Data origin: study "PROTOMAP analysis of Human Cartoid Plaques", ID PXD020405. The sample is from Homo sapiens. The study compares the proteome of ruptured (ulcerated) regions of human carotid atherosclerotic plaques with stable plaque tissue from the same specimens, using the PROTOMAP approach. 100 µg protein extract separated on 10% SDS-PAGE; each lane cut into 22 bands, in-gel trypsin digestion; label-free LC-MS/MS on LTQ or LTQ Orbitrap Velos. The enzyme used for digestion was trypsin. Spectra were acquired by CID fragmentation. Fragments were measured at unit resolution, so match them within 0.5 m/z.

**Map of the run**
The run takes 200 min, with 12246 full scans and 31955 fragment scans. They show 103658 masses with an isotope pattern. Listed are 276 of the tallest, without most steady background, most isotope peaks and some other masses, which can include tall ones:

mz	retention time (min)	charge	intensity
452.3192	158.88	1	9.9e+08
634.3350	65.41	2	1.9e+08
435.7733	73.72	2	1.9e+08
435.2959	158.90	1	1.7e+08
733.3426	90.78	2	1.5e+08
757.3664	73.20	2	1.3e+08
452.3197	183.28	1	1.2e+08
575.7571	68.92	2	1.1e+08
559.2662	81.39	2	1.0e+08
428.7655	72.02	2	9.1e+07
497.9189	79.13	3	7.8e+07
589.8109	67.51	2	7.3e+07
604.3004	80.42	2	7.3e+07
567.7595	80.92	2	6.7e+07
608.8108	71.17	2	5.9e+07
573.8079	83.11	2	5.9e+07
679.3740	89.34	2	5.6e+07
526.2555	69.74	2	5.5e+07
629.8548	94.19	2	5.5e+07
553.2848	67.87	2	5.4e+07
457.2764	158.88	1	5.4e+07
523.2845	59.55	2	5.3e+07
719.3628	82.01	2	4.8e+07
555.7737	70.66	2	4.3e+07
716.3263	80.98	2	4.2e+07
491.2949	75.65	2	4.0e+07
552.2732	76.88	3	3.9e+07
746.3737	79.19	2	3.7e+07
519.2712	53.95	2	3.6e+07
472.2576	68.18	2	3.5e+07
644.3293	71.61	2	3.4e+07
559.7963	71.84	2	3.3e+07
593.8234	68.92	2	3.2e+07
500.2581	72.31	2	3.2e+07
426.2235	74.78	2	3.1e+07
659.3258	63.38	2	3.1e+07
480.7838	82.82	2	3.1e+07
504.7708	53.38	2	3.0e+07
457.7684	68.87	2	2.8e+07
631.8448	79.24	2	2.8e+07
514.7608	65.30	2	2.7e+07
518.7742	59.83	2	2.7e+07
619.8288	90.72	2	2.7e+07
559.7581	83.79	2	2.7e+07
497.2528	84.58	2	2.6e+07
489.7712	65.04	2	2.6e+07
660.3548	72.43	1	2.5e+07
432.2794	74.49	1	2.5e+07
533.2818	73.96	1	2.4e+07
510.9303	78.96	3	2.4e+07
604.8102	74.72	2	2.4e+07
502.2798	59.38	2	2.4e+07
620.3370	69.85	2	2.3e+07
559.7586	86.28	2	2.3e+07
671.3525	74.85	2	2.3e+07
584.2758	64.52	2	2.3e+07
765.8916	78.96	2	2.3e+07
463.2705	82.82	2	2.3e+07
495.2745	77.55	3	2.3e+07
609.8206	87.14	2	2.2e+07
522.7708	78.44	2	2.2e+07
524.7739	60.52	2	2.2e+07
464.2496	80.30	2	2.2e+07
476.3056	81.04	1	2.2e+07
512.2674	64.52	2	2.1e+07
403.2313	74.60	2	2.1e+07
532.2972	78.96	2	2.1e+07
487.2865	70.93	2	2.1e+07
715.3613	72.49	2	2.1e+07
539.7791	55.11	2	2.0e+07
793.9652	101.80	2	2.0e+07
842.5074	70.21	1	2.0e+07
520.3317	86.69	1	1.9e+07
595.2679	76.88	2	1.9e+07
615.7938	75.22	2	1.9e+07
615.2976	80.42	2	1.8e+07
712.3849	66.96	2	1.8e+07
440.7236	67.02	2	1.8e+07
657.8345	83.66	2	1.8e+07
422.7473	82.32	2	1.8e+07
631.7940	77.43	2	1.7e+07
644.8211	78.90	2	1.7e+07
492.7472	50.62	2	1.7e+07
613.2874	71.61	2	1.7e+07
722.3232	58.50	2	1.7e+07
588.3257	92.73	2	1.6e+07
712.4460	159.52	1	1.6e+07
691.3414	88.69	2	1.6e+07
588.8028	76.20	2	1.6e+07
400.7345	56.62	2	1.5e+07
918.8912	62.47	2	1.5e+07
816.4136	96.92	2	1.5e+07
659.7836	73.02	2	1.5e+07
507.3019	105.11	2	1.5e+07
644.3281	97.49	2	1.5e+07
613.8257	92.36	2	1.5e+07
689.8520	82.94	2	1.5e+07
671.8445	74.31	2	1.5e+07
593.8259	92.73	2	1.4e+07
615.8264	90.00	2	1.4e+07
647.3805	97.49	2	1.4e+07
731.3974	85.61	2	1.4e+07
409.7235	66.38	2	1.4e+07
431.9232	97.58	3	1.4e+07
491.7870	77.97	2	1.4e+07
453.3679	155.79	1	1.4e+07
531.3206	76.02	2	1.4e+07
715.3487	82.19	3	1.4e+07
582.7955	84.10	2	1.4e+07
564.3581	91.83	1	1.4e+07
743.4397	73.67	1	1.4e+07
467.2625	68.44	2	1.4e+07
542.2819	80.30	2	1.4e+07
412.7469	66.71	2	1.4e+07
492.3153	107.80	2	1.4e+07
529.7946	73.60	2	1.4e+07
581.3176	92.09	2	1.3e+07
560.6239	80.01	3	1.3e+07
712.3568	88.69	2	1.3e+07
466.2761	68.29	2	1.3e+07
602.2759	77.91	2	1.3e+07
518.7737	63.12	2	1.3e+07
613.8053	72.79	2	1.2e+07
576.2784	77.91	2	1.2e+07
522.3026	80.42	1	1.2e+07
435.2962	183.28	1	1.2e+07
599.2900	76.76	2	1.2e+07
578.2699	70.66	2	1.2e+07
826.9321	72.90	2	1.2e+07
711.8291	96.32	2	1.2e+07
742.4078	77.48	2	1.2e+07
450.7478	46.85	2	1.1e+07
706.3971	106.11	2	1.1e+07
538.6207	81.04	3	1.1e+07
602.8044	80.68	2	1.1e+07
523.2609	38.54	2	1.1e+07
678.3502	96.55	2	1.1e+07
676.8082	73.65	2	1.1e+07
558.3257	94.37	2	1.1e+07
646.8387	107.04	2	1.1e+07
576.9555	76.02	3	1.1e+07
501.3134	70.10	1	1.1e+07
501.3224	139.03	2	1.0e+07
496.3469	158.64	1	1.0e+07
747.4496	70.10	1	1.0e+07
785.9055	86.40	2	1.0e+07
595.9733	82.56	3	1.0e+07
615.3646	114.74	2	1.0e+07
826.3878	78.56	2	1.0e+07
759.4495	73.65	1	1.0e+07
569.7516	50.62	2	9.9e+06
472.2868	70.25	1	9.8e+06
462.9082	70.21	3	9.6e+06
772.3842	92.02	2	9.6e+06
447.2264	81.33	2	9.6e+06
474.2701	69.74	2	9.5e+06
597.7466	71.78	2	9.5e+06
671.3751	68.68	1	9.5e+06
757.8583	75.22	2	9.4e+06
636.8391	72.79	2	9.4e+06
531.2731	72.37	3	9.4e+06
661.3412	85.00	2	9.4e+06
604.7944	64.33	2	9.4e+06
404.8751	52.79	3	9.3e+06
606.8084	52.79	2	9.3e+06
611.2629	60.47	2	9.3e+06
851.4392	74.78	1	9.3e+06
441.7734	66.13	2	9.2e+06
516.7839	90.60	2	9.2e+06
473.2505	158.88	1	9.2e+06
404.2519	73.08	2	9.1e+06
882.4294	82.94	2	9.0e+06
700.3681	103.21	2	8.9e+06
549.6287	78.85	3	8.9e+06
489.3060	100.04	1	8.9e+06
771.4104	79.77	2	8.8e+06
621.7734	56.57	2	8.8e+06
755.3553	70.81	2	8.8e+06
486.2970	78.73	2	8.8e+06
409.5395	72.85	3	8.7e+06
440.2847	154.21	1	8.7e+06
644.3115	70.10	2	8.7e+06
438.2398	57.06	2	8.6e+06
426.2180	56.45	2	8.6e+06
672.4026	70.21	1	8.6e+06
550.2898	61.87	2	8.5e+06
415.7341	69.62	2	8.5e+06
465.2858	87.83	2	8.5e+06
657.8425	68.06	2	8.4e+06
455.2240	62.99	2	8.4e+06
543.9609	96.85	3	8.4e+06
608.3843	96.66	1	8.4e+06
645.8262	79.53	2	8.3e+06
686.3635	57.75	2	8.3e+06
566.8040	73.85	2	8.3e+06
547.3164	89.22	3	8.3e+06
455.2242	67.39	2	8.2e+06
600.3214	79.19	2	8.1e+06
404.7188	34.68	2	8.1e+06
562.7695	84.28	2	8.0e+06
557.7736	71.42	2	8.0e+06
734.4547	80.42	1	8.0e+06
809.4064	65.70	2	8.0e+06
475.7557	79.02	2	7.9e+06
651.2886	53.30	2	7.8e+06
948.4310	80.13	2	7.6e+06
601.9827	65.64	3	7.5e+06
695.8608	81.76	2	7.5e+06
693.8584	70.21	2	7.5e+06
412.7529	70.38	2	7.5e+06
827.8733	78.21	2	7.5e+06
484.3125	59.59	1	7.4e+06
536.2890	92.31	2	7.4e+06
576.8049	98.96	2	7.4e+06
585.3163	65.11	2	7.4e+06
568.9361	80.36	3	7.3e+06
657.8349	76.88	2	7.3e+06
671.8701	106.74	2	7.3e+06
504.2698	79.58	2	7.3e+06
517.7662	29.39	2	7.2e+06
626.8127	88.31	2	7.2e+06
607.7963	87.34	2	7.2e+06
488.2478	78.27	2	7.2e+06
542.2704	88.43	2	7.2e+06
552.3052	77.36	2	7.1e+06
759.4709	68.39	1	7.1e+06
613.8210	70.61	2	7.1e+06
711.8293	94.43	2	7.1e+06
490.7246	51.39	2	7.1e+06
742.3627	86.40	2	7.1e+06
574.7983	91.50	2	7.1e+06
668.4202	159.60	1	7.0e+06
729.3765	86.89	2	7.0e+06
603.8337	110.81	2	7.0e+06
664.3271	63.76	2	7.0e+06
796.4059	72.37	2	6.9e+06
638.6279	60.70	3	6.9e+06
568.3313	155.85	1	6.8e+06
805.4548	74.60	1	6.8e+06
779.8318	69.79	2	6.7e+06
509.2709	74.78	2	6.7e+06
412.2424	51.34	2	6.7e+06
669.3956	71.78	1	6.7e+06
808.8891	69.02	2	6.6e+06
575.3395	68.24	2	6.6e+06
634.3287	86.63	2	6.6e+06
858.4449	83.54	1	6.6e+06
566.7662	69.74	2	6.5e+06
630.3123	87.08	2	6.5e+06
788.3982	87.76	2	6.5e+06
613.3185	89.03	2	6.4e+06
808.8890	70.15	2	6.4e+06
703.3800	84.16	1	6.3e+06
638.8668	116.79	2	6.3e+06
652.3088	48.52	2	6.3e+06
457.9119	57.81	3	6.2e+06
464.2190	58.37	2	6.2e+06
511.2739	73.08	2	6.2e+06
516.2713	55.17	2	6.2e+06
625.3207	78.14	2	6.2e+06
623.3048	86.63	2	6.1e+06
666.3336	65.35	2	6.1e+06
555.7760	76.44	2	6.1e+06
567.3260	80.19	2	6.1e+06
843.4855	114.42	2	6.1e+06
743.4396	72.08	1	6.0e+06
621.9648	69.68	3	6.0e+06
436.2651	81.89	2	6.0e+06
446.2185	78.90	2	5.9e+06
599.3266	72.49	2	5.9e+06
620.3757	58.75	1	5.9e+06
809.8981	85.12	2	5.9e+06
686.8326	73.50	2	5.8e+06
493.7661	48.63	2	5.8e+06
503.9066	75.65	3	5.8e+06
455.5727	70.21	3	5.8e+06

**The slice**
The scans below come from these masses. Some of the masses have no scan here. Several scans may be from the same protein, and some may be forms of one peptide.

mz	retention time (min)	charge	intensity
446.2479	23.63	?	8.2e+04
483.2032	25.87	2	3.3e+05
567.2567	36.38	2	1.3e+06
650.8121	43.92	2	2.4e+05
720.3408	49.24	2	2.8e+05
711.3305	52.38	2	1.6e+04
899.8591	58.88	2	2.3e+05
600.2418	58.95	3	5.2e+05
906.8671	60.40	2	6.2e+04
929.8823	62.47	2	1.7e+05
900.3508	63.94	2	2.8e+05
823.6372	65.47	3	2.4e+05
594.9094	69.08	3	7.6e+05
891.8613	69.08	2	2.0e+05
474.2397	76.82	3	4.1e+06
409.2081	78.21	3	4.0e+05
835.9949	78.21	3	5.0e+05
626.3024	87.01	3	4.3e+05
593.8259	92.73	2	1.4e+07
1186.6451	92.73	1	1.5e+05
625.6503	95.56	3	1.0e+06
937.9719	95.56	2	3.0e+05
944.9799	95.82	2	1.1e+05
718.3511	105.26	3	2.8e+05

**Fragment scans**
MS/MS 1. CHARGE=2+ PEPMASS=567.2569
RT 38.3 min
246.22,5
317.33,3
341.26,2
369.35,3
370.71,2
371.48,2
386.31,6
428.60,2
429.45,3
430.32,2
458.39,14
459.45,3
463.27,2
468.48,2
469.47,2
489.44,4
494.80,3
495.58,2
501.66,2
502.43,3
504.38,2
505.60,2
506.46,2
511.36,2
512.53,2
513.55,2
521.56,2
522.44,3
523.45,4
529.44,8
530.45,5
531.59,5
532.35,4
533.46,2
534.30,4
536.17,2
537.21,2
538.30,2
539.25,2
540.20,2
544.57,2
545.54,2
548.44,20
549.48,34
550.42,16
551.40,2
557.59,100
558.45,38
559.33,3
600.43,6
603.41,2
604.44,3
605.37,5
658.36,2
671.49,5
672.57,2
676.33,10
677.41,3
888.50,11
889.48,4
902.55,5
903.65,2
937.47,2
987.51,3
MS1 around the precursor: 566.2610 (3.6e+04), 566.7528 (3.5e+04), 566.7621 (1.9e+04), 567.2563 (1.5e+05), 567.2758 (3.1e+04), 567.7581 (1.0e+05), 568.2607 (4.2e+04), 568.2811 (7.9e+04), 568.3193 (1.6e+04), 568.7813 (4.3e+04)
Call: AC[+57.0215]GC[+71.0371]AAAPDVK [likely]
Source protein: Tenascin (TNC, P24821), if the peptide is right
Fragment ions: [(246.22, "y2+"), (458.39, "y4+"), (459.45, "y4+ 13C"), (463.27, "b4+"), (511.36, "y5-H2O+"), (529.44, "y5+"), (534.30, "b5+"), (600.43, "y6+"), (605.37, "b6+"), (658.36, "b7-H2O+"), (671.49, "y7+"), (672.57, "y7+ 13C"), (676.33, "b7+"), (677.41, "b7+ 13C"), (888.50, "b9+"), (889.48, "b9+ 13C"), (902.55, "y9+"), (903.65, "y9+ 13C"), (987.51, "b10+")]

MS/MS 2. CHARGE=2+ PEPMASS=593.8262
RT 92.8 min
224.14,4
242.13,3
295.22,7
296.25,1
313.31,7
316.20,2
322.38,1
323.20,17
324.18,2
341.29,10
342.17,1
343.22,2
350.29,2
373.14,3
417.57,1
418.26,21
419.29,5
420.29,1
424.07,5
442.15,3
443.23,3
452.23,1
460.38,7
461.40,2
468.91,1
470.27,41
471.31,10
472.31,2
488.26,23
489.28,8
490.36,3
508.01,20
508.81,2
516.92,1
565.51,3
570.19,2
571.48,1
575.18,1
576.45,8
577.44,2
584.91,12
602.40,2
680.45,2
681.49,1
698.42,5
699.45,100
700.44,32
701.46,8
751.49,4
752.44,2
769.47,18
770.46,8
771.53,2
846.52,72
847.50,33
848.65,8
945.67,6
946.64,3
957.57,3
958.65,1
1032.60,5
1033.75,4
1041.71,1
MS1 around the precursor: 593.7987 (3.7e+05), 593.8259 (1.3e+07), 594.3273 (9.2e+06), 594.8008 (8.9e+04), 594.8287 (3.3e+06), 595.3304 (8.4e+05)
Call: GPSVFPLAPSSK [confident]
Source protein: Immunoglobulin gamma-1 heavy chain (P0DOX5) (or a close relative)
Fragment ions: [(224.14, "b3-H2O+"), (242.13, "b3+"), (313.31, "a4+"), (323.20, "b4-H2O+"), (341.29, "b4+"), (418.26, "y4+"), (419.29, "y4+ 13C"), (460.38, "a5+"), (470.27, "b5-H2O+"), (488.26, "b5+"), (489.28, "y5+"), (490.36, "y5+ 13C"), (508.01, "y10-H2O++"), (565.51, "y11++"), (584.91, "parent-H2O++"), (602.40, "y6+"), (698.42, "b7+"), (699.45, "y7+"), (700.44, "y7+ 13C"), (751.49, "b8-H2O+"), (752.44, "b8-H2O+ 13C"), (769.47, "b8+"), (770.46, "b8+ 13C"), (846.52, "y8+"), (847.50, "y8+ 13C"), (945.67, "y9+"), (946.64, "y9+ 13C"), (1032.60, "y10+"), (1033.75, "y10+ 13C")]

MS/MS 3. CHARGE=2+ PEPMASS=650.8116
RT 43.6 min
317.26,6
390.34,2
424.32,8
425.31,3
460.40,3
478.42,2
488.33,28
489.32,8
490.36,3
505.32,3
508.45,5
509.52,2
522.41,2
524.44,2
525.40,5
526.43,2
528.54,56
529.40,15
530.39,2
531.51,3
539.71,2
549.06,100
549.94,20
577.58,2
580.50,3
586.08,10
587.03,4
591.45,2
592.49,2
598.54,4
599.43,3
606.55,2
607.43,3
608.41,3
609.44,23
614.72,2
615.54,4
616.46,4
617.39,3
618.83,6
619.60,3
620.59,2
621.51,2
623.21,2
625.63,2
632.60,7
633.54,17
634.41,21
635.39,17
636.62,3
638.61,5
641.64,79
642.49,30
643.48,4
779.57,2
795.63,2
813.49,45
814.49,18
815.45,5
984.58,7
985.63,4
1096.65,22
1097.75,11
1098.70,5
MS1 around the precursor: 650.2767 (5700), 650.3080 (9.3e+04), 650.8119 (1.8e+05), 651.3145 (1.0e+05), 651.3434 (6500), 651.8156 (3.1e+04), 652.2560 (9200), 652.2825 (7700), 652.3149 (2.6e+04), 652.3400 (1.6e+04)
Call: no peptide assigned

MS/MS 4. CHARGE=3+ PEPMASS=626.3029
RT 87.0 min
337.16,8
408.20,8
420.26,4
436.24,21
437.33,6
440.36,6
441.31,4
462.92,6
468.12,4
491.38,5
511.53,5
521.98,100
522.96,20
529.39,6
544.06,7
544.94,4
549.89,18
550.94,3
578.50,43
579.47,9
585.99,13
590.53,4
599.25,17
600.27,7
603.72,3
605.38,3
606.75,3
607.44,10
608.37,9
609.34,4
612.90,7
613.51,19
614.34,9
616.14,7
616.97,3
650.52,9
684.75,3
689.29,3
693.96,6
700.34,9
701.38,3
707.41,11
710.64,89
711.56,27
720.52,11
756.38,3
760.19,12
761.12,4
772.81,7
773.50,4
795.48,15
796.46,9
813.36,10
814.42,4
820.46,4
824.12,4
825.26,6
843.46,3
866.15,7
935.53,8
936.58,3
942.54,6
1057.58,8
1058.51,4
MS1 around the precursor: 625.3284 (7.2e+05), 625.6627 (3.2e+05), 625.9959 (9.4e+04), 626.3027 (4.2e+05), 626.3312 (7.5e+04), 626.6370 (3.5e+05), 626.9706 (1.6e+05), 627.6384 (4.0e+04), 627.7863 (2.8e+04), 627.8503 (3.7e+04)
Call: not identified

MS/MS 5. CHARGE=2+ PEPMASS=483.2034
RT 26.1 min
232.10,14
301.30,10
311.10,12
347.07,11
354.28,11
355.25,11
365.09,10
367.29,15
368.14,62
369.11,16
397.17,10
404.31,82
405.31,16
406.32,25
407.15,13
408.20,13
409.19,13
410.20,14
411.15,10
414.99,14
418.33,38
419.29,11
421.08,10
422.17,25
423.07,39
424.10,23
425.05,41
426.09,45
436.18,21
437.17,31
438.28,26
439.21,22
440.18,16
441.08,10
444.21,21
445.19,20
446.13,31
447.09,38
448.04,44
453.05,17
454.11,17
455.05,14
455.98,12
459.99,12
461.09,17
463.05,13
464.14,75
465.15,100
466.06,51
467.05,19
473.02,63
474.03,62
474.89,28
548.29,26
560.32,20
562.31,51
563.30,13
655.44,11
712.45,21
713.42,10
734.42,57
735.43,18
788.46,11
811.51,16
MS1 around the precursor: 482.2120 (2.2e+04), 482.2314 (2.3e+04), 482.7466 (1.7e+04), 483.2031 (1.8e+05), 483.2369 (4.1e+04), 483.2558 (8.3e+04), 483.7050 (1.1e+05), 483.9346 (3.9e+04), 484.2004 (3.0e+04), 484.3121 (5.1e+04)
Call: AC[+57.0215]C[+71.0371]GVPC[+57.0215]K [probable]
Source protein: Collagen alpha-3(VI) chain (COL6A3, P12111)
Fragment ions: [(232.10, "b2+"), (368.14, "y6++"), (404.31, "y3+"), (405.31, "y3+ 13C"), (406.32, "b3+"), (448.04, "y7++"), (560.32, "y5+"), (562.31, "b5+"), (563.30, "b5+ 13C"), (734.42, "y6+"), (735.43, "y6+ 13C")]

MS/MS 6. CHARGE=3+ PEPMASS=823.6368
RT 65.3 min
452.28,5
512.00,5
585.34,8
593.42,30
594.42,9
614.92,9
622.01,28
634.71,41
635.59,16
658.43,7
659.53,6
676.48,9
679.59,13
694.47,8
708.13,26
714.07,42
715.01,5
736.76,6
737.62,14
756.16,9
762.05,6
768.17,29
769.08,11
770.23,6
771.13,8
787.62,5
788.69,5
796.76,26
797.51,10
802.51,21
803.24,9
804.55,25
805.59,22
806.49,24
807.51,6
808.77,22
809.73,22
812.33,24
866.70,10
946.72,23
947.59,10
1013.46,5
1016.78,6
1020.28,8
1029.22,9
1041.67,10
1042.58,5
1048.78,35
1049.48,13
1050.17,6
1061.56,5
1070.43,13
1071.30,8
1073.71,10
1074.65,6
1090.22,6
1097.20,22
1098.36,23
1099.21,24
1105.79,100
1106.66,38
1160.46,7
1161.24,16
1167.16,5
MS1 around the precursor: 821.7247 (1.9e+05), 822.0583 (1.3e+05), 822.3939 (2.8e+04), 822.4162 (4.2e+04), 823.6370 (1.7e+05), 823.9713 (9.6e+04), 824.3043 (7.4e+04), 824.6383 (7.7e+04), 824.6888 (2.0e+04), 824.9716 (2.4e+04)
Call: C[+57.0215]VNGM[+15.9949]C[+57.0215]VC[+57.0215]DDGYTGED[+14.0157]C[+57.0215]RDR [unlikely] / C[+57.0215]VNGM[+15.9949]C[+57.0215]VC[+57.0215]DDGYTGE[+14.0157]DC[+57.0215]RDR [unlikely] / C[+57.0215]VNGM[+15.9949]C[+57.0215]VC[+57.0215]DDGYTGEDC[+57.0215]R[+14.0157]DR [unlikely] / C[+57.0215]VNGM[+15.9949]C[+57.0215]VC[+57.0215]DDGYTGEDC[+57.0215]RD[+14.0157]R [unlikely]
Source protein: Tenascin (TNC, P24821)
Fragment ions under the best match: [(593.42, "y9++"), (622.01, "y10++"), (679.59, "y11++"), (736.76, "y12++"), (737.62, "y18+++"), (803.24, "b14++"), (866.70, "y14++"), (946.72, "y15++"), (1048.78, "y17++"), (1105.79, "y18++")]

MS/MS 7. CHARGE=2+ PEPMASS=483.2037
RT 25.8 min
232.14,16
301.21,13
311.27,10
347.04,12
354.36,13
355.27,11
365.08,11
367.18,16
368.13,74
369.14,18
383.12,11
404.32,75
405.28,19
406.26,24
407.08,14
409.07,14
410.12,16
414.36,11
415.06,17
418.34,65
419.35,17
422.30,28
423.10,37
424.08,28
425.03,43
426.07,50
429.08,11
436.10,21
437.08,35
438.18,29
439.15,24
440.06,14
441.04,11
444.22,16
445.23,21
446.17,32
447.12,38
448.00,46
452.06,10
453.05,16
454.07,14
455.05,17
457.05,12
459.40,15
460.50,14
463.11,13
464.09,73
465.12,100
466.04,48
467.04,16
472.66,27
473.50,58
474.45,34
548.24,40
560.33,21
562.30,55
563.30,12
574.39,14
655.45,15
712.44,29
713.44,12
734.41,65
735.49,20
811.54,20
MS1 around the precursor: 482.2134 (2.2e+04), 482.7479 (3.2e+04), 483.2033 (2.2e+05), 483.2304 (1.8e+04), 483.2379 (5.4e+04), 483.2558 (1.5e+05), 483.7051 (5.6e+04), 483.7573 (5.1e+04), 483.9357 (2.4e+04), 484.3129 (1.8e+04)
Call: AC[+57.0215]C[+57.0215]GVPC[+71.0371]K [possible]
Source protein: Collagen alpha-3(VI) chain (COL6A3, P12111), if the peptide is right
Fragment ions: [(232.14, "b2+"), (368.13, "y6++"), (418.34, "y3+"), (419.35, "y3+ 13C"), (448.00, "y7++"), (548.24, "b5+"), (574.39, "y5+"), (734.41, "y6+"), (735.49, "y6+ 13C")]

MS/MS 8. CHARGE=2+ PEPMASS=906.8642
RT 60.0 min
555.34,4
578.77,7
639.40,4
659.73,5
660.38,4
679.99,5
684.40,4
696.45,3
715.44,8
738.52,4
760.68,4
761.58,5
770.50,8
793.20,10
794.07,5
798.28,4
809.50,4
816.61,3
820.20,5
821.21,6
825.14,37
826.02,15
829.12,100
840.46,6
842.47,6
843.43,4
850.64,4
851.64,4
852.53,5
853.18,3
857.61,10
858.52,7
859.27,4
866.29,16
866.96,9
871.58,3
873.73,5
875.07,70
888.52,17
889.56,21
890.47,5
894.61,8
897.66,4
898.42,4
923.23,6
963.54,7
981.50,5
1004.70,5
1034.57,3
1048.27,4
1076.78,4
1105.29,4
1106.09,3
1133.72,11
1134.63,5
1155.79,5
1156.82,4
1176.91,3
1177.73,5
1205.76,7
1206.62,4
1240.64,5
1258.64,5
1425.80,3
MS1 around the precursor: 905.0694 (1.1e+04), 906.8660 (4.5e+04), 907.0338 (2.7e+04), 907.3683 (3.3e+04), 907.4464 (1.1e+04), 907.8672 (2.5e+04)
Call: C[+71.0371]VNGQC[+57.0215]VC[+57.0215]HEGFM[+15.9949]GK [possible]
Source protein: Tenascin (TNC, P24821), if the peptide is right
Fragment ions: [(684.40, "y6+"), (981.50, "y8+"), (1258.64, "b10+")]

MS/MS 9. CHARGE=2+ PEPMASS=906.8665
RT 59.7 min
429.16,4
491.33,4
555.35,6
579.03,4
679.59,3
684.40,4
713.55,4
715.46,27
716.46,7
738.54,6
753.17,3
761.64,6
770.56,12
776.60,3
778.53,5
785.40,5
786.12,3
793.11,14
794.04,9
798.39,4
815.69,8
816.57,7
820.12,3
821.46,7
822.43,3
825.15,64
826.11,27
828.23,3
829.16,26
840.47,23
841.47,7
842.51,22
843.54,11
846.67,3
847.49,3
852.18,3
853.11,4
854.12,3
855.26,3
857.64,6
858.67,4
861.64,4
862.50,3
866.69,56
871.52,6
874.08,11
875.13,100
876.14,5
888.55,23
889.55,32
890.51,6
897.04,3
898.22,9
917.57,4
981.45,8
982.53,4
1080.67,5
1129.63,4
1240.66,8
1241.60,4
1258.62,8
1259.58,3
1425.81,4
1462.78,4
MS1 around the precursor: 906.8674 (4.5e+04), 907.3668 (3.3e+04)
Call: C[+71.0371]VNGQC[+57.0215]VC[+57.0215]HEGFM[+15.9949]GK [likely]
Source protein: Tenascin (TNC, P24821), if the peptide is right
Fragment ions: [(491.33, "y8++"), (684.40, "y6+"), (713.55, "y12++"), (715.46, "b6-H2O+"), (770.56, "y13++"), (820.12, "y14++"), (821.46, "y7+"), (822.43, "y7+ 13C"), (825.15, "b14-H2O++"), (898.22, "parent-H2O++"), (981.45, "y8+"), (982.53, "y8+ 13C"), (1080.67, "y9+"), (1129.63, "b9+"), (1240.66, "y10+"), (1258.62, "b10+"), (1259.58, "b10+ 13C"), (1425.81, "y12+"), (1462.78, "b12+")]

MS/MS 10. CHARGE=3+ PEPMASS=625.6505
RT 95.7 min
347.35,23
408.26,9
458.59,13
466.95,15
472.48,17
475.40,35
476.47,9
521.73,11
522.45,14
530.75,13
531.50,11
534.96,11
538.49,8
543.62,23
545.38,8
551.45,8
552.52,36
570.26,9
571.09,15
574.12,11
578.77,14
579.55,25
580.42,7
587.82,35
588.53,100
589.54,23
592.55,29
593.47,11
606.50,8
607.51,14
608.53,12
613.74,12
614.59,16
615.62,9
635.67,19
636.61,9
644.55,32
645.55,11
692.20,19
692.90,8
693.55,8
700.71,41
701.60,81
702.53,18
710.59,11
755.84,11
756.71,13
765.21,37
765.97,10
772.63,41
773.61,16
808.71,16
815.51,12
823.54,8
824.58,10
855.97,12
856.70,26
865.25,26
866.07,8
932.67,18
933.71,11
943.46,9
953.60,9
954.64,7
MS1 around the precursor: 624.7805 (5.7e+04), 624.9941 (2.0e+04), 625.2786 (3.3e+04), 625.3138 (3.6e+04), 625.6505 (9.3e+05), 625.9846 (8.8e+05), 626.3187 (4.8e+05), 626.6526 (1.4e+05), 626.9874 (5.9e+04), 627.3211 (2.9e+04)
Call: GNRGDSIDQC[+57.0215]ALIQSIK [confident]
Source protein: Collagen alpha-3(VI) chain (COL6A3, P12111)
Fragment ions: [(347.35, "y3+"), (408.26, "b8++"), (466.95, "y8++"), (472.48, "b9++"), (475.40, "y4+"), (476.47, "y4+ 13C"), (552.52, "b10++"), (587.82, "b11++"), (588.53, "y5+"), (589.54, "y5+ 13C"), (644.55, "b12++"), (701.60, "y6+"), (702.53, "y6+ 13C"), (765.21, "b14++"), (772.63, "y7+"), (773.61, "y7+ 13C"), (808.71, "b15++"), (815.51, "b8+"), (865.25, "b16++"), (932.67, "y8+"), (933.71, "y8+ 13C"), (943.46, "b9+")]

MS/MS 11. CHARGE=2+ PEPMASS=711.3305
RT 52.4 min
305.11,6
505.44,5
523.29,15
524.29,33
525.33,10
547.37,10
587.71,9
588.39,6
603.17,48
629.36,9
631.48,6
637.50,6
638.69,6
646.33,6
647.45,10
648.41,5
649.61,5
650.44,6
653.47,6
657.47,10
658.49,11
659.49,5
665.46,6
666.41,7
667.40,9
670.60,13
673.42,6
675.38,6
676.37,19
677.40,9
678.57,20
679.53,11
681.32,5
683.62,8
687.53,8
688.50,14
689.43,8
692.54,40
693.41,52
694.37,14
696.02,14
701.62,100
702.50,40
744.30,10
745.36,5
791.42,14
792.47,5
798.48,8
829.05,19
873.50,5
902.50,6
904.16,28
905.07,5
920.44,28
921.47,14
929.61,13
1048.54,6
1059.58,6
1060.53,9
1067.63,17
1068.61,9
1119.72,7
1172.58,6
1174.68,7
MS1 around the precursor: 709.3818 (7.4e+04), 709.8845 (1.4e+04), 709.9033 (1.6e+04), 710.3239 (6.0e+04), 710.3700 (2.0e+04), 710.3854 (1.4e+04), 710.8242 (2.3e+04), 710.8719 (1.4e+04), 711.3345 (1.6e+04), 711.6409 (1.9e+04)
Call: not identified

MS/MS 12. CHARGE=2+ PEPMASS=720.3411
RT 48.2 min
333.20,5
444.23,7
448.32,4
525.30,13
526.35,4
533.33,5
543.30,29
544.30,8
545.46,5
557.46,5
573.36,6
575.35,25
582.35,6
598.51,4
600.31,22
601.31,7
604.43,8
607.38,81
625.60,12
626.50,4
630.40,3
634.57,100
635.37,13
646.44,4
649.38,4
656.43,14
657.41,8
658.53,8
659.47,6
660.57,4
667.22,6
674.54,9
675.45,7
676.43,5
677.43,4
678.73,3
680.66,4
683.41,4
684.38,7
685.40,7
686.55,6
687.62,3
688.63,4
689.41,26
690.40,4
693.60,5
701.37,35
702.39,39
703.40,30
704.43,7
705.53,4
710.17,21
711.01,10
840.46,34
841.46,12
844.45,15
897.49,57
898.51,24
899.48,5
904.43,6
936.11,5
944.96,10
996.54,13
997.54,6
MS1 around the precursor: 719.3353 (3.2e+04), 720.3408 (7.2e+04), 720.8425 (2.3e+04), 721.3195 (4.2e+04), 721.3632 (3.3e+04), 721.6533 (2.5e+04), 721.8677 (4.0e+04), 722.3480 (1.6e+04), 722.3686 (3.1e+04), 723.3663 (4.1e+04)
Call: GDP[+15.9949]GTVGPP[+15.9949]GP[+15.9949]VGER [unlikely] / GDP[+15.9949]GTVGP[+15.9949]P[+15.9949]GPVGER [unlikely]
Source protein: Collagen alpha-2(V) chain (COL5A2, P05997), if the peptide is right
Fragment ions under the best match: [(444.23, "b5+"), (525.30, "b6-H2O+"), (526.35, "b6-H2O+ 13C"), (543.30, "b6+"), (544.30, "b6+ 13C"), (573.36, "y5+"), (582.35, "b7-H2O+"), (600.31, "b7+"), (601.31, "b7+ 13C"), (625.60, "y13-H2O++"), (630.40, "y6+"), (634.57, "y13++"), (840.46, "y8+"), (841.46, "y8+ 13C"), (897.49, "y9+"), (898.51, "y9+ 13C"), (996.54, "y10+"), (997.54, "y10+ 13C")]

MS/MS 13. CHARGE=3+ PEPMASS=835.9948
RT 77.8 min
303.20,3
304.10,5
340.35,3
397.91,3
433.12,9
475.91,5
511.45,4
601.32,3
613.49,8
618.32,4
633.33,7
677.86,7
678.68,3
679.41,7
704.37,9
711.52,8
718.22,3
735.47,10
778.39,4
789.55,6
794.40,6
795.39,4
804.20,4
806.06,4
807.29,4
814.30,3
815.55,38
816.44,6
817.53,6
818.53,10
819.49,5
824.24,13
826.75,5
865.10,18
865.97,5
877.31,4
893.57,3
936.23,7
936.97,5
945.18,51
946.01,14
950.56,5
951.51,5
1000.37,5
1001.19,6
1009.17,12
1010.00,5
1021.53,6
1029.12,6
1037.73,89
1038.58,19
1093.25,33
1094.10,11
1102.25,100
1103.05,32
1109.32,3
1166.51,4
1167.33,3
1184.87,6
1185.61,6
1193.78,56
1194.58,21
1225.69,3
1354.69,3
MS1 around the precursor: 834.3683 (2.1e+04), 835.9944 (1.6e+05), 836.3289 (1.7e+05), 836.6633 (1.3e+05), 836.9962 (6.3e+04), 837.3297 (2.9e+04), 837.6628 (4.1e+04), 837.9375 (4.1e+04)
Call: C[+71.0371]EEGQC[+57.0215]VC[+57.0215]DEGFAGVDC[+57.0215]SEKR [likely]
Source protein: Tenascin (TNC, P24821), if the peptide is right
Fragment ions: [(303.20, "y2+"), (304.10, "b2+"), (340.35, "y5++"), (397.91, "y6++"), (433.12, "b3+"), (475.91, "y8++"), (511.45, "y9++"), (601.32, "b5-NH3+"), (613.49, "y11++"), (618.32, "b5+"), (677.86, "y12++"), (679.41, "y5+"), (735.47, "y13++"), (778.39, "b6+"), (794.40, "y6+"), (815.55, "y14++"), (865.10, "y15++"), (877.31, "b7+"), (893.57, "y7+"), (945.18, "y16++"), (950.56, "y8+"), (1009.17, "y17++"), (1021.53, "y9+"), (1037.73, "y18++"), (1093.25, "y19-H2O++ or b19-H2O++"), (1102.25, "y19++"), (1225.69, "y11+"), (1354.69, "y12+")]

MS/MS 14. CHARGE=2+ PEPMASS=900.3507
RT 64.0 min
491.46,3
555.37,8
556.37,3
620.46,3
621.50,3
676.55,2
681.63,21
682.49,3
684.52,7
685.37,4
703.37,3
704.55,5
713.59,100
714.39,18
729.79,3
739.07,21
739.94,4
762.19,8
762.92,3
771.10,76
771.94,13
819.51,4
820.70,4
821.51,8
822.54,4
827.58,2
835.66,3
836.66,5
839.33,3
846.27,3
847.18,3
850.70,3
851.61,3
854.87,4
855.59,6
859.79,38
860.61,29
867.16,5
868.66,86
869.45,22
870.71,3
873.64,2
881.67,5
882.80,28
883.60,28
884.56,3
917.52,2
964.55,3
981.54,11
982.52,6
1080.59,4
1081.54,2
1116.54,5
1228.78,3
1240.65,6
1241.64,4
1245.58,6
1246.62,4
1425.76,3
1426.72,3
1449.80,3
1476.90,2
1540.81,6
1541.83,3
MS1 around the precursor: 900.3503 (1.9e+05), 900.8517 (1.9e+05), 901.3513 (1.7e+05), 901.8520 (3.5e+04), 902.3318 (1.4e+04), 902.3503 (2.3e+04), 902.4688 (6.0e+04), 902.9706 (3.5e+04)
Call: C[+57.0215]VN[+0.9840]GQC[+57.0215]VC[+57.0215]HEGFM[+15.9949]GK [likely] / C[+57.0215]VNGQ[+0.9840]C[+57.0215]VC[+57.0215]HEGFM[+15.9949]GK [unlikely]
Source protein: Tenascin (TNC, P24821)
Fragment ions under the best match: [(491.46, "y8++"), (555.37, "y5+"), (556.37, "y5+ 13C"), (684.52, "y6+"), (685.37, "y6+ 13C"), (703.37, "b6-NH3+"), (713.59, "y12++"), (762.19, "y13-H2O++"), (771.10, "y13++"), (819.51, "b7+"), (821.51, "y7+"), (822.54, "y7+ 13C"), (964.55, "y8-NH3+"), (981.54, "y8+"), (982.52, "y8+ 13C"), (1080.59, "y9+"), (1081.54, "y9+ 13C"), (1116.54, "b9+"), (1240.65, "y10+"), (1241.64, "y10+ 13C"), (1245.58, "b10+"), (1246.62, "b10+ 13C"), (1425.76, "y12+"), (1426.72, "y12+ 13C"), (1449.80, "b12+"), (1540.81, "y13+"), (1541.83, "y13+ 13C")]

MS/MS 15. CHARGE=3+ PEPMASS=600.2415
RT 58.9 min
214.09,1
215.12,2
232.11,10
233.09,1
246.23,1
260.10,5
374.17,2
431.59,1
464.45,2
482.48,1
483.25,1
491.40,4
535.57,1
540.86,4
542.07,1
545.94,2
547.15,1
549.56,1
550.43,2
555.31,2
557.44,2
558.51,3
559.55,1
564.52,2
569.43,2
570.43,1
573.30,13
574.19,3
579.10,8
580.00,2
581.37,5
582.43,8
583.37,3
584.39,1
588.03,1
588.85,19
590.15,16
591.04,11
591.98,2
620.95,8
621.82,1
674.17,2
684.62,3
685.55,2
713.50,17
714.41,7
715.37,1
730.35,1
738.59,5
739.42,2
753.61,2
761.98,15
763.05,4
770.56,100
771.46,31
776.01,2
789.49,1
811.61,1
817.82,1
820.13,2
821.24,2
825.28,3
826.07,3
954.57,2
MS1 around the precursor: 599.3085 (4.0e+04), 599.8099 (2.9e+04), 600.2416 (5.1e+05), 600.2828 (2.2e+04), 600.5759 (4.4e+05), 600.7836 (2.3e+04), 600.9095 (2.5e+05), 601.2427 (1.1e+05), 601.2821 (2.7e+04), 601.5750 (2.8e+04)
Call: C[+57.0215]VNGQC[+57.0215]VC[+57.0215]HEGFM[+15.9949]GK [confident]
Source protein: Tenascin (TNC, P24821)
Fragment ions: [(232.11, "a2+"), (260.10, "b2+"), (374.17, "b3+"), (491.40, "y8++"), (540.86, "y9++"), (555.31, "y5+"), (558.51, "b9++"), (620.95, "y10++"), (713.50, "y12++"), (770.56, "y13++"), (820.13, "y14++")]

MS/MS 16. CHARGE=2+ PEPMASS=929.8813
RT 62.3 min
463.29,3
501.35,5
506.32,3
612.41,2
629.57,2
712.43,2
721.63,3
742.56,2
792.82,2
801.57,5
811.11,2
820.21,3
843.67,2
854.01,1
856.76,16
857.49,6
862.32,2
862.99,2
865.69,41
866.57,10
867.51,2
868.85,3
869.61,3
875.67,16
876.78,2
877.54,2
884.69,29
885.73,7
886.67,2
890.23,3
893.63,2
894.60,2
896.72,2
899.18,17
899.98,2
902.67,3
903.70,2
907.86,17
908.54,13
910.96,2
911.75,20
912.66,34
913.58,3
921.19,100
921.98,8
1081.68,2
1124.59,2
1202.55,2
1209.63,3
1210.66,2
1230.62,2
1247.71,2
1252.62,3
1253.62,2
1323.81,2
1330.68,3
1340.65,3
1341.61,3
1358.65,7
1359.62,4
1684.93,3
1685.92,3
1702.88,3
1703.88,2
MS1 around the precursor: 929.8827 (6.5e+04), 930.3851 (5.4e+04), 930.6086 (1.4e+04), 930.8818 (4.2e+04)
Call: unknown

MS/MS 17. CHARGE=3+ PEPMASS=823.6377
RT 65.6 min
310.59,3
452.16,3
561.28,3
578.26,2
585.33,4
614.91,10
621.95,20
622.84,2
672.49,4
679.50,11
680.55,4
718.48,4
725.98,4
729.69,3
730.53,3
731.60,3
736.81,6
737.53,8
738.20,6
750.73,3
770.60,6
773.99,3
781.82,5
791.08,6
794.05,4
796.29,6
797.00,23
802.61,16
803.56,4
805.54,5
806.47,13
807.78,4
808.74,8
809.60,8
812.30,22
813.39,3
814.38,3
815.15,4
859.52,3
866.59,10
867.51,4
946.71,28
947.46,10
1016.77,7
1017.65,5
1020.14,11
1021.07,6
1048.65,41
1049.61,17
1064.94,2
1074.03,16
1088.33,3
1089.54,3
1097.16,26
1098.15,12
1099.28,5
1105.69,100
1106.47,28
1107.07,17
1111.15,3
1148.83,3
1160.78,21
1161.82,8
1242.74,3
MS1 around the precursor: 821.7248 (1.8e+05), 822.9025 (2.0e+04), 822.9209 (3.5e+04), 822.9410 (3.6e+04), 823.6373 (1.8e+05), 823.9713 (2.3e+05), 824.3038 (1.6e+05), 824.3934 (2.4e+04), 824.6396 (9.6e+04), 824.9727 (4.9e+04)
Call: C[+57.0215]VNGM[+15.9949]C[+57.0215]VC[+57.0215]DDGYTGEDC[+71.0371]RDR [unlikely]
Source protein: Tenascin (TNC, P24821), if the peptide is right
Fragment ions: [(561.28, "b5-NH3+"), (578.26, "b5+"), (621.95, "y10++"), (679.50, "y11++"), (736.81, "y12++"), (738.20, "b6+"), (866.59, "y14++"), (946.71, "y15++"), (1020.14, "y16++"), (1048.65, "y17++"), (1105.69, "y18++")]

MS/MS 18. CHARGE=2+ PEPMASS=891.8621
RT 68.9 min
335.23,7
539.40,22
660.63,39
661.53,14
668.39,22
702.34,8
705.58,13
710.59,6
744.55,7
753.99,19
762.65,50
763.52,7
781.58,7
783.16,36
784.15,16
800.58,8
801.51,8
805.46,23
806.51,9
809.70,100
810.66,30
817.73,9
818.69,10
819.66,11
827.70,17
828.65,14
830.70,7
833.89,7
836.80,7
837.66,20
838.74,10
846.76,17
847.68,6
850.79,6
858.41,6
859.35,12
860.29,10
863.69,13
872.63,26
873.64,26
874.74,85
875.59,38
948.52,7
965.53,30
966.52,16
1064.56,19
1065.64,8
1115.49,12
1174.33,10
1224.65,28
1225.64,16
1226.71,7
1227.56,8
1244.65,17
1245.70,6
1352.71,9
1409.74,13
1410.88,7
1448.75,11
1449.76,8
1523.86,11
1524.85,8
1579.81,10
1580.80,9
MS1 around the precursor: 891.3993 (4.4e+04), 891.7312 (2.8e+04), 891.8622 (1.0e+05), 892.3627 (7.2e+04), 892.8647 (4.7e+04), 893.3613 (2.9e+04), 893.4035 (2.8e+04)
Relative to scan 15, this peptide measures about 15.99 Da lighter. Shifted by that mass, divided by the ion's charge: that scan's y5+ to 539.40, y12++ to 705.58, y13++ to 762.65.
Call: C[+57.0215]VNGQC[+57.0215]VC[+57.0215]HEGFMGK [confident]
Source protein: Tenascin (TNC, P24821)
Fragment ions: [(335.23, "y3+"), (539.40, "y5+"), (668.39, "y6+"), (702.34, "b6-NH3+"), (705.58, "y12++"), (762.65, "y13++"), (801.51, "b7-NH3+"), (805.46, "y7+"), (806.51, "y7+ 13C"), (948.52, "y8-NH3+"), (965.53, "y8+"), (966.52, "y8+ 13C"), (1064.56, "y9+"), (1065.64, "y9+ 13C"), (1115.49, "b9+"), (1224.65, "y10+"), (1225.64, "y10+ 13C"), (1227.56, "b10-NH3+"), (1244.65, "b10+"), (1245.70, "b10+ 13C"), (1352.71, "y11+"), (1409.74, "y12+"), (1410.88, "y12+ 13C"), (1448.75, "b12+"), (1449.76, "b12+ 13C"), (1523.86, "y13+"), (1524.85, "y13+ 13C"), (1579.81, "b13+"), (1580.80, "b13+ 13C")]

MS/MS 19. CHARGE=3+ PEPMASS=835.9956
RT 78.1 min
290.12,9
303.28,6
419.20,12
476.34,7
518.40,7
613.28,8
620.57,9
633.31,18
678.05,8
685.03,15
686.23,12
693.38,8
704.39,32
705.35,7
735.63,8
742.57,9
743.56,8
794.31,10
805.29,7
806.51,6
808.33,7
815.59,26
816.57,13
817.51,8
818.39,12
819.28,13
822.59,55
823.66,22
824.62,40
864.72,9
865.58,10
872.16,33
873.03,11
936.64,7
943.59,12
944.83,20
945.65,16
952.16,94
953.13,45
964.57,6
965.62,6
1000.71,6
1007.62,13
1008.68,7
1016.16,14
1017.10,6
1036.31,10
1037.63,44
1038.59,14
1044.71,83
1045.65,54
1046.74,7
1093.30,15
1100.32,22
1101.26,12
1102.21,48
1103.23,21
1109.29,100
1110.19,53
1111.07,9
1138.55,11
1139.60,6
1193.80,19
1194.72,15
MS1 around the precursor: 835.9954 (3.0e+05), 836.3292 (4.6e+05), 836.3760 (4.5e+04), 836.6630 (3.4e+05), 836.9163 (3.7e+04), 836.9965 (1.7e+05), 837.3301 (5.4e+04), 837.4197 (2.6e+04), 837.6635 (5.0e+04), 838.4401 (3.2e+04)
Call: C[+57.0215]EEGQC[+57.0215]VC[+57.0215]DEGFAGVDC[+71.0371]SEKR [likely]
Source protein: Tenascin (TNC, P24821), if the peptide is right
Fragment ions: [(290.12, "b2+"), (303.28, "y2+"), (419.20, "b3+"), (476.34, "b4+"), (518.40, "y9++"), (620.57, "y11++"), (685.03, "y12++"), (693.38, "y5+"), (742.57, "y13++"), (808.33, "y6+"), (822.59, "y14++"), (872.16, "y15++"), (952.16, "y16++"), (964.57, "y8+"), (1016.16, "y17++"), (1037.63, "b18++"), (1044.71, "y18++"), (1102.21, "b19++"), (1109.29, "y19++"), (1138.55, "b9+"), (1139.60, "b9+ 13C")]

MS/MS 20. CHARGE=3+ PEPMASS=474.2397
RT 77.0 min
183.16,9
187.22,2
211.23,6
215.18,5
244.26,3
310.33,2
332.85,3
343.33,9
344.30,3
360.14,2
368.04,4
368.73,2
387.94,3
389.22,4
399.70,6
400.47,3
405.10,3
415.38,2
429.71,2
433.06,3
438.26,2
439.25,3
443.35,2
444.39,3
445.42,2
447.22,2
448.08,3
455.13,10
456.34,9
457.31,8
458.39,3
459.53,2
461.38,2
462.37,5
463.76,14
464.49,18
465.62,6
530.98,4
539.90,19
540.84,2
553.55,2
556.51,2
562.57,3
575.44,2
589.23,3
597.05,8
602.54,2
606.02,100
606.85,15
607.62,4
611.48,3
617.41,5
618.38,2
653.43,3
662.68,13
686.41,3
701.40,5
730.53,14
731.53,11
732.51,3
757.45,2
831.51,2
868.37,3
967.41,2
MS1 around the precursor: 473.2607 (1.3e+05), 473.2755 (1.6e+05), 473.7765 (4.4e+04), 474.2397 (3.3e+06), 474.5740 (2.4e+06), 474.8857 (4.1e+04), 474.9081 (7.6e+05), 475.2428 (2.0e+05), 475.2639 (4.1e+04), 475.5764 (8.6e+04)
Call: WFMAAVAWDVPK [likely]
Source protein: Polypeptide N-acetylgalactosaminyltransferase-like 6 (GALNTL6, Q49A17), if the peptide is right
Fragment ions: [(244.26, "y2+"), (343.33, "y3+"), (539.90, "b9++")]

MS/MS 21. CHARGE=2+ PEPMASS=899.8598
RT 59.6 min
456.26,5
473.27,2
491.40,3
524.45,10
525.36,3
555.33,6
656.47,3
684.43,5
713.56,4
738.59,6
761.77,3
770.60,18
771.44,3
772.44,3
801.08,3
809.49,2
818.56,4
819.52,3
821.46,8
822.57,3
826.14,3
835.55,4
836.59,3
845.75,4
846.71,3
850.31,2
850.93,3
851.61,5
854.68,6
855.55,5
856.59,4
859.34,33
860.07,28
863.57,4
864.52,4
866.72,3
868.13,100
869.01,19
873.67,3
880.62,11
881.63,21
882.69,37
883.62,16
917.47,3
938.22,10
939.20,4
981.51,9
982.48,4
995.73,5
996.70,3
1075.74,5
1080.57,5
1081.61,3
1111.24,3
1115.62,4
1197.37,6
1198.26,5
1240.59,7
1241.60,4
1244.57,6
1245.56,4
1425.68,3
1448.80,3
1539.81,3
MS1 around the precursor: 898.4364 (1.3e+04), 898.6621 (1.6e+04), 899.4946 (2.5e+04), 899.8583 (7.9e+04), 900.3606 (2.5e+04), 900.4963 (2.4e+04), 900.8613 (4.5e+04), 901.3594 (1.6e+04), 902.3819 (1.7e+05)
The same neutral mass as scan 15, in a different charge state. Shared peaks include that scan's y5+, y8++ and y13++.
Call: C[+57.0215]VNGQC[+57.0215]VC[+57.0215]HEGFM[+15.9949]GK [probable]
Source protein: Tenascin (TNC, P24821)
Fragment ions: [(491.40, "y8++"), (555.33, "y5+"), (684.43, "y6+"), (770.60, "y13++"), (818.56, "b7+"), (821.46, "y7+"), (822.57, "y7+ 13C"), (981.51, "y8+"), (982.48, "y8+ 13C"), (1080.57, "y9+"), (1081.61, "y9+ 13C"), (1115.62, "b9+"), (1240.59, "y10+"), (1241.60, "y10+ 13C"), (1244.57, "b10+"), (1245.56, "b10+ 13C"), (1425.68, "y12+"), (1539.81, "y13+")]

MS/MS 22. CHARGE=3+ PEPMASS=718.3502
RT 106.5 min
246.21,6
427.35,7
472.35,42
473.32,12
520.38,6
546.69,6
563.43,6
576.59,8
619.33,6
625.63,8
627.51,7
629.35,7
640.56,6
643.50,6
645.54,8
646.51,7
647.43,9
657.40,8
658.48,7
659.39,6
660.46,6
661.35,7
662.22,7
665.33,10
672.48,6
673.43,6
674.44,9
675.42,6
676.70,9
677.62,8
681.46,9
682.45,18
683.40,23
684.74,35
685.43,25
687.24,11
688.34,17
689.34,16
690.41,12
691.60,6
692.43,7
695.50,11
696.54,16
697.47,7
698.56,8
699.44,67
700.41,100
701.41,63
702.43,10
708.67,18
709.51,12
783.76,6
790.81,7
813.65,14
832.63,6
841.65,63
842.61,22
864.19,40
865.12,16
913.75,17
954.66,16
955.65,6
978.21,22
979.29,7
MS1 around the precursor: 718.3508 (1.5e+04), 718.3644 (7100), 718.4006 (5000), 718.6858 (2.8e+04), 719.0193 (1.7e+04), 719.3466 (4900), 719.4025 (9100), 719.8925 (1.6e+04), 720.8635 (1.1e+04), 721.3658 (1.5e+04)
Call: unidentified

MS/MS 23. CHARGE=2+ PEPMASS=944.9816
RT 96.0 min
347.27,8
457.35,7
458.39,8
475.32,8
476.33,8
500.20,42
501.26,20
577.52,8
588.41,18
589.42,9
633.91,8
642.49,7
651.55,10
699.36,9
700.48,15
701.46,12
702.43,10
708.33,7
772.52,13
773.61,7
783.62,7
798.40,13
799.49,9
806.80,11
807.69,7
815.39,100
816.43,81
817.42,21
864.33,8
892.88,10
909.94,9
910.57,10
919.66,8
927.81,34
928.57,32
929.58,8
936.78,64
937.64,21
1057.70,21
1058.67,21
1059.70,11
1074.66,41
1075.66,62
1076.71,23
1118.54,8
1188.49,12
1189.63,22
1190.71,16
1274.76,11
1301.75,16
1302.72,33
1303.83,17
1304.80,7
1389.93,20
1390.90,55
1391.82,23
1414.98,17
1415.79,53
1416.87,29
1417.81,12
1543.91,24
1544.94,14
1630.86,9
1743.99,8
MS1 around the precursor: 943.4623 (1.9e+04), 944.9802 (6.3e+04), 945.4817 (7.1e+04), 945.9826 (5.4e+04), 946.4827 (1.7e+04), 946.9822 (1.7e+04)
Against scan 10, the neutral mass is about 14.02 Da heavier. The peaks in common include scan 10's b8+, y3+, y4+, y5+, y6+ and y7+.
Call: GNRGDSIDQC[+71.0371]ALIQSIK [likely]
Source protein: Collagen alpha-3(VI) chain (COL6A3, P12111), if the peptide is right
Fragment ions: [(347.27, "y3+"), (457.35, "y4-H2O+"), (458.39, "y4-NH3+"), (475.32, "y4+"), (500.20, "b5+"), (588.41, "y5+"), (589.42, "y5+ 13C"), (642.49, "b12-H2O++"), (700.48, "b7+"), (701.46, "y6+"), (708.33, "b13++"), (772.52, "y7+"), (773.61, "y7+ 13C"), (798.40, "b8-NH3+"), (815.39, "b8+"), (1074.66, "y9+"), (1188.49, "b11+"), (1189.63, "y10+"), (1190.71, "y10+ 13C"), (1301.75, "b12+"), (1302.72, "y11+"), (1303.83, "y11+ 13C")]

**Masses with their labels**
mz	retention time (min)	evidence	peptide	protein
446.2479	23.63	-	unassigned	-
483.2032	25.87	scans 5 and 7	AC[+57.0215]C[+71.0371]GVPC[+57.0215]K	COL6A3
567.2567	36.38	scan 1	AC[+57.0215]GC[+71.0371]AAAPDVK (uncertain)	TNC, if the peptide is right
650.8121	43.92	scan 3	unassigned	-
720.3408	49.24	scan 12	GDP[+15.9949]GTVGPP[+15.9949]GP[+15.9949]VGER (only a guess)	COL5A2, if the peptide is right
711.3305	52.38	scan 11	unassigned	-
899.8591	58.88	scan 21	C[+57.0215]VNGQC[+57.0215]VC[+57.0215]HEGFM[+15.9949]GK	TNC
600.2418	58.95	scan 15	C[+57.0215]VNGQC[+57.0215]VC[+57.0215]HEGFM[+15.9949]GK	TNC
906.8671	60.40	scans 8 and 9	C[+71.0371]VNGQC[+57.0215]VC[+57.0215]HEGFM[+15.9949]GK (uncertain)	TNC, if the peptide is right
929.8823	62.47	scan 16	unassigned	-
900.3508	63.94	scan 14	C[+57.0215]VN[+0.9840]GQC[+57.0215]VC[+57.0215]HEGFM[+15.9949]GK (site uncertain)	TNC
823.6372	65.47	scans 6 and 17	C[+57.0215]VNGM[+15.9949]C[+57.0215]VC[+57.0215]DDGYTGEDC[+71.0371]RDR (only a guess)	TNC, if the peptide is right
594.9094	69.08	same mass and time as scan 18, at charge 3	C[+57.0215]VNGQC[+57.0215]VC[+57.0215]HEGFMGK	TNC
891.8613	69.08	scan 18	C[+57.0215]VNGQC[+57.0215]VC[+57.0215]HEGFMGK	TNC
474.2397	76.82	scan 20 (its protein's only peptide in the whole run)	WFMAAVAWDVPK (uncertain)	GALNTL6, if the peptide is right (rests on one peptide)
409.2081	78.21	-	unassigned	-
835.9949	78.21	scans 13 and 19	C[+71.0371]EEGQC[+57.0215]VC[+57.0215]DEGFAGVDC[+57.0215]SEKR (uncertain)	TNC, if the peptide is right
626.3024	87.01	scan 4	unassigned	-
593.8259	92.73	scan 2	GPSVFPLAPSSK	Immunoglobulin gamma-1 heavy chain (P0DOX5) (or a close relative)
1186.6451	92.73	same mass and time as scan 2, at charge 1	GPSVFPLAPSSK	Immunoglobulin gamma-1 heavy chain (P0DOX5) (or a close relative)
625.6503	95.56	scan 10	GNRGDSIDQC[+57.0215]ALIQSIK	COL6A3
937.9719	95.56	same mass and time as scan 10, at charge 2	GNRGDSIDQC[+57.0215]ALIQSIK	COL6A3
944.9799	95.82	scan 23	GNRGDSIDQC[+71.0371]ALIQSIK (uncertain)	COL6A3, if the peptide is right
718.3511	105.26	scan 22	unassigned	-

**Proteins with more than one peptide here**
- Scans 5 and 10: 2 peptides of Collagen alpha-3(VI) chain (COL6A3, P12111). These scans cover residues 2028-2035 and 2368-2384 of its 3177 residues. Scans 7 and 23 may belong here too.
- Scans 6, 14, 15, 18 and 21: 2 peptides of Tenascin (TNC, P24821). These scans cover residues 480-499 and 542-556 of its 2201 residues. Scans 1, 8, 9, 13, 17 and 19 may belong here too.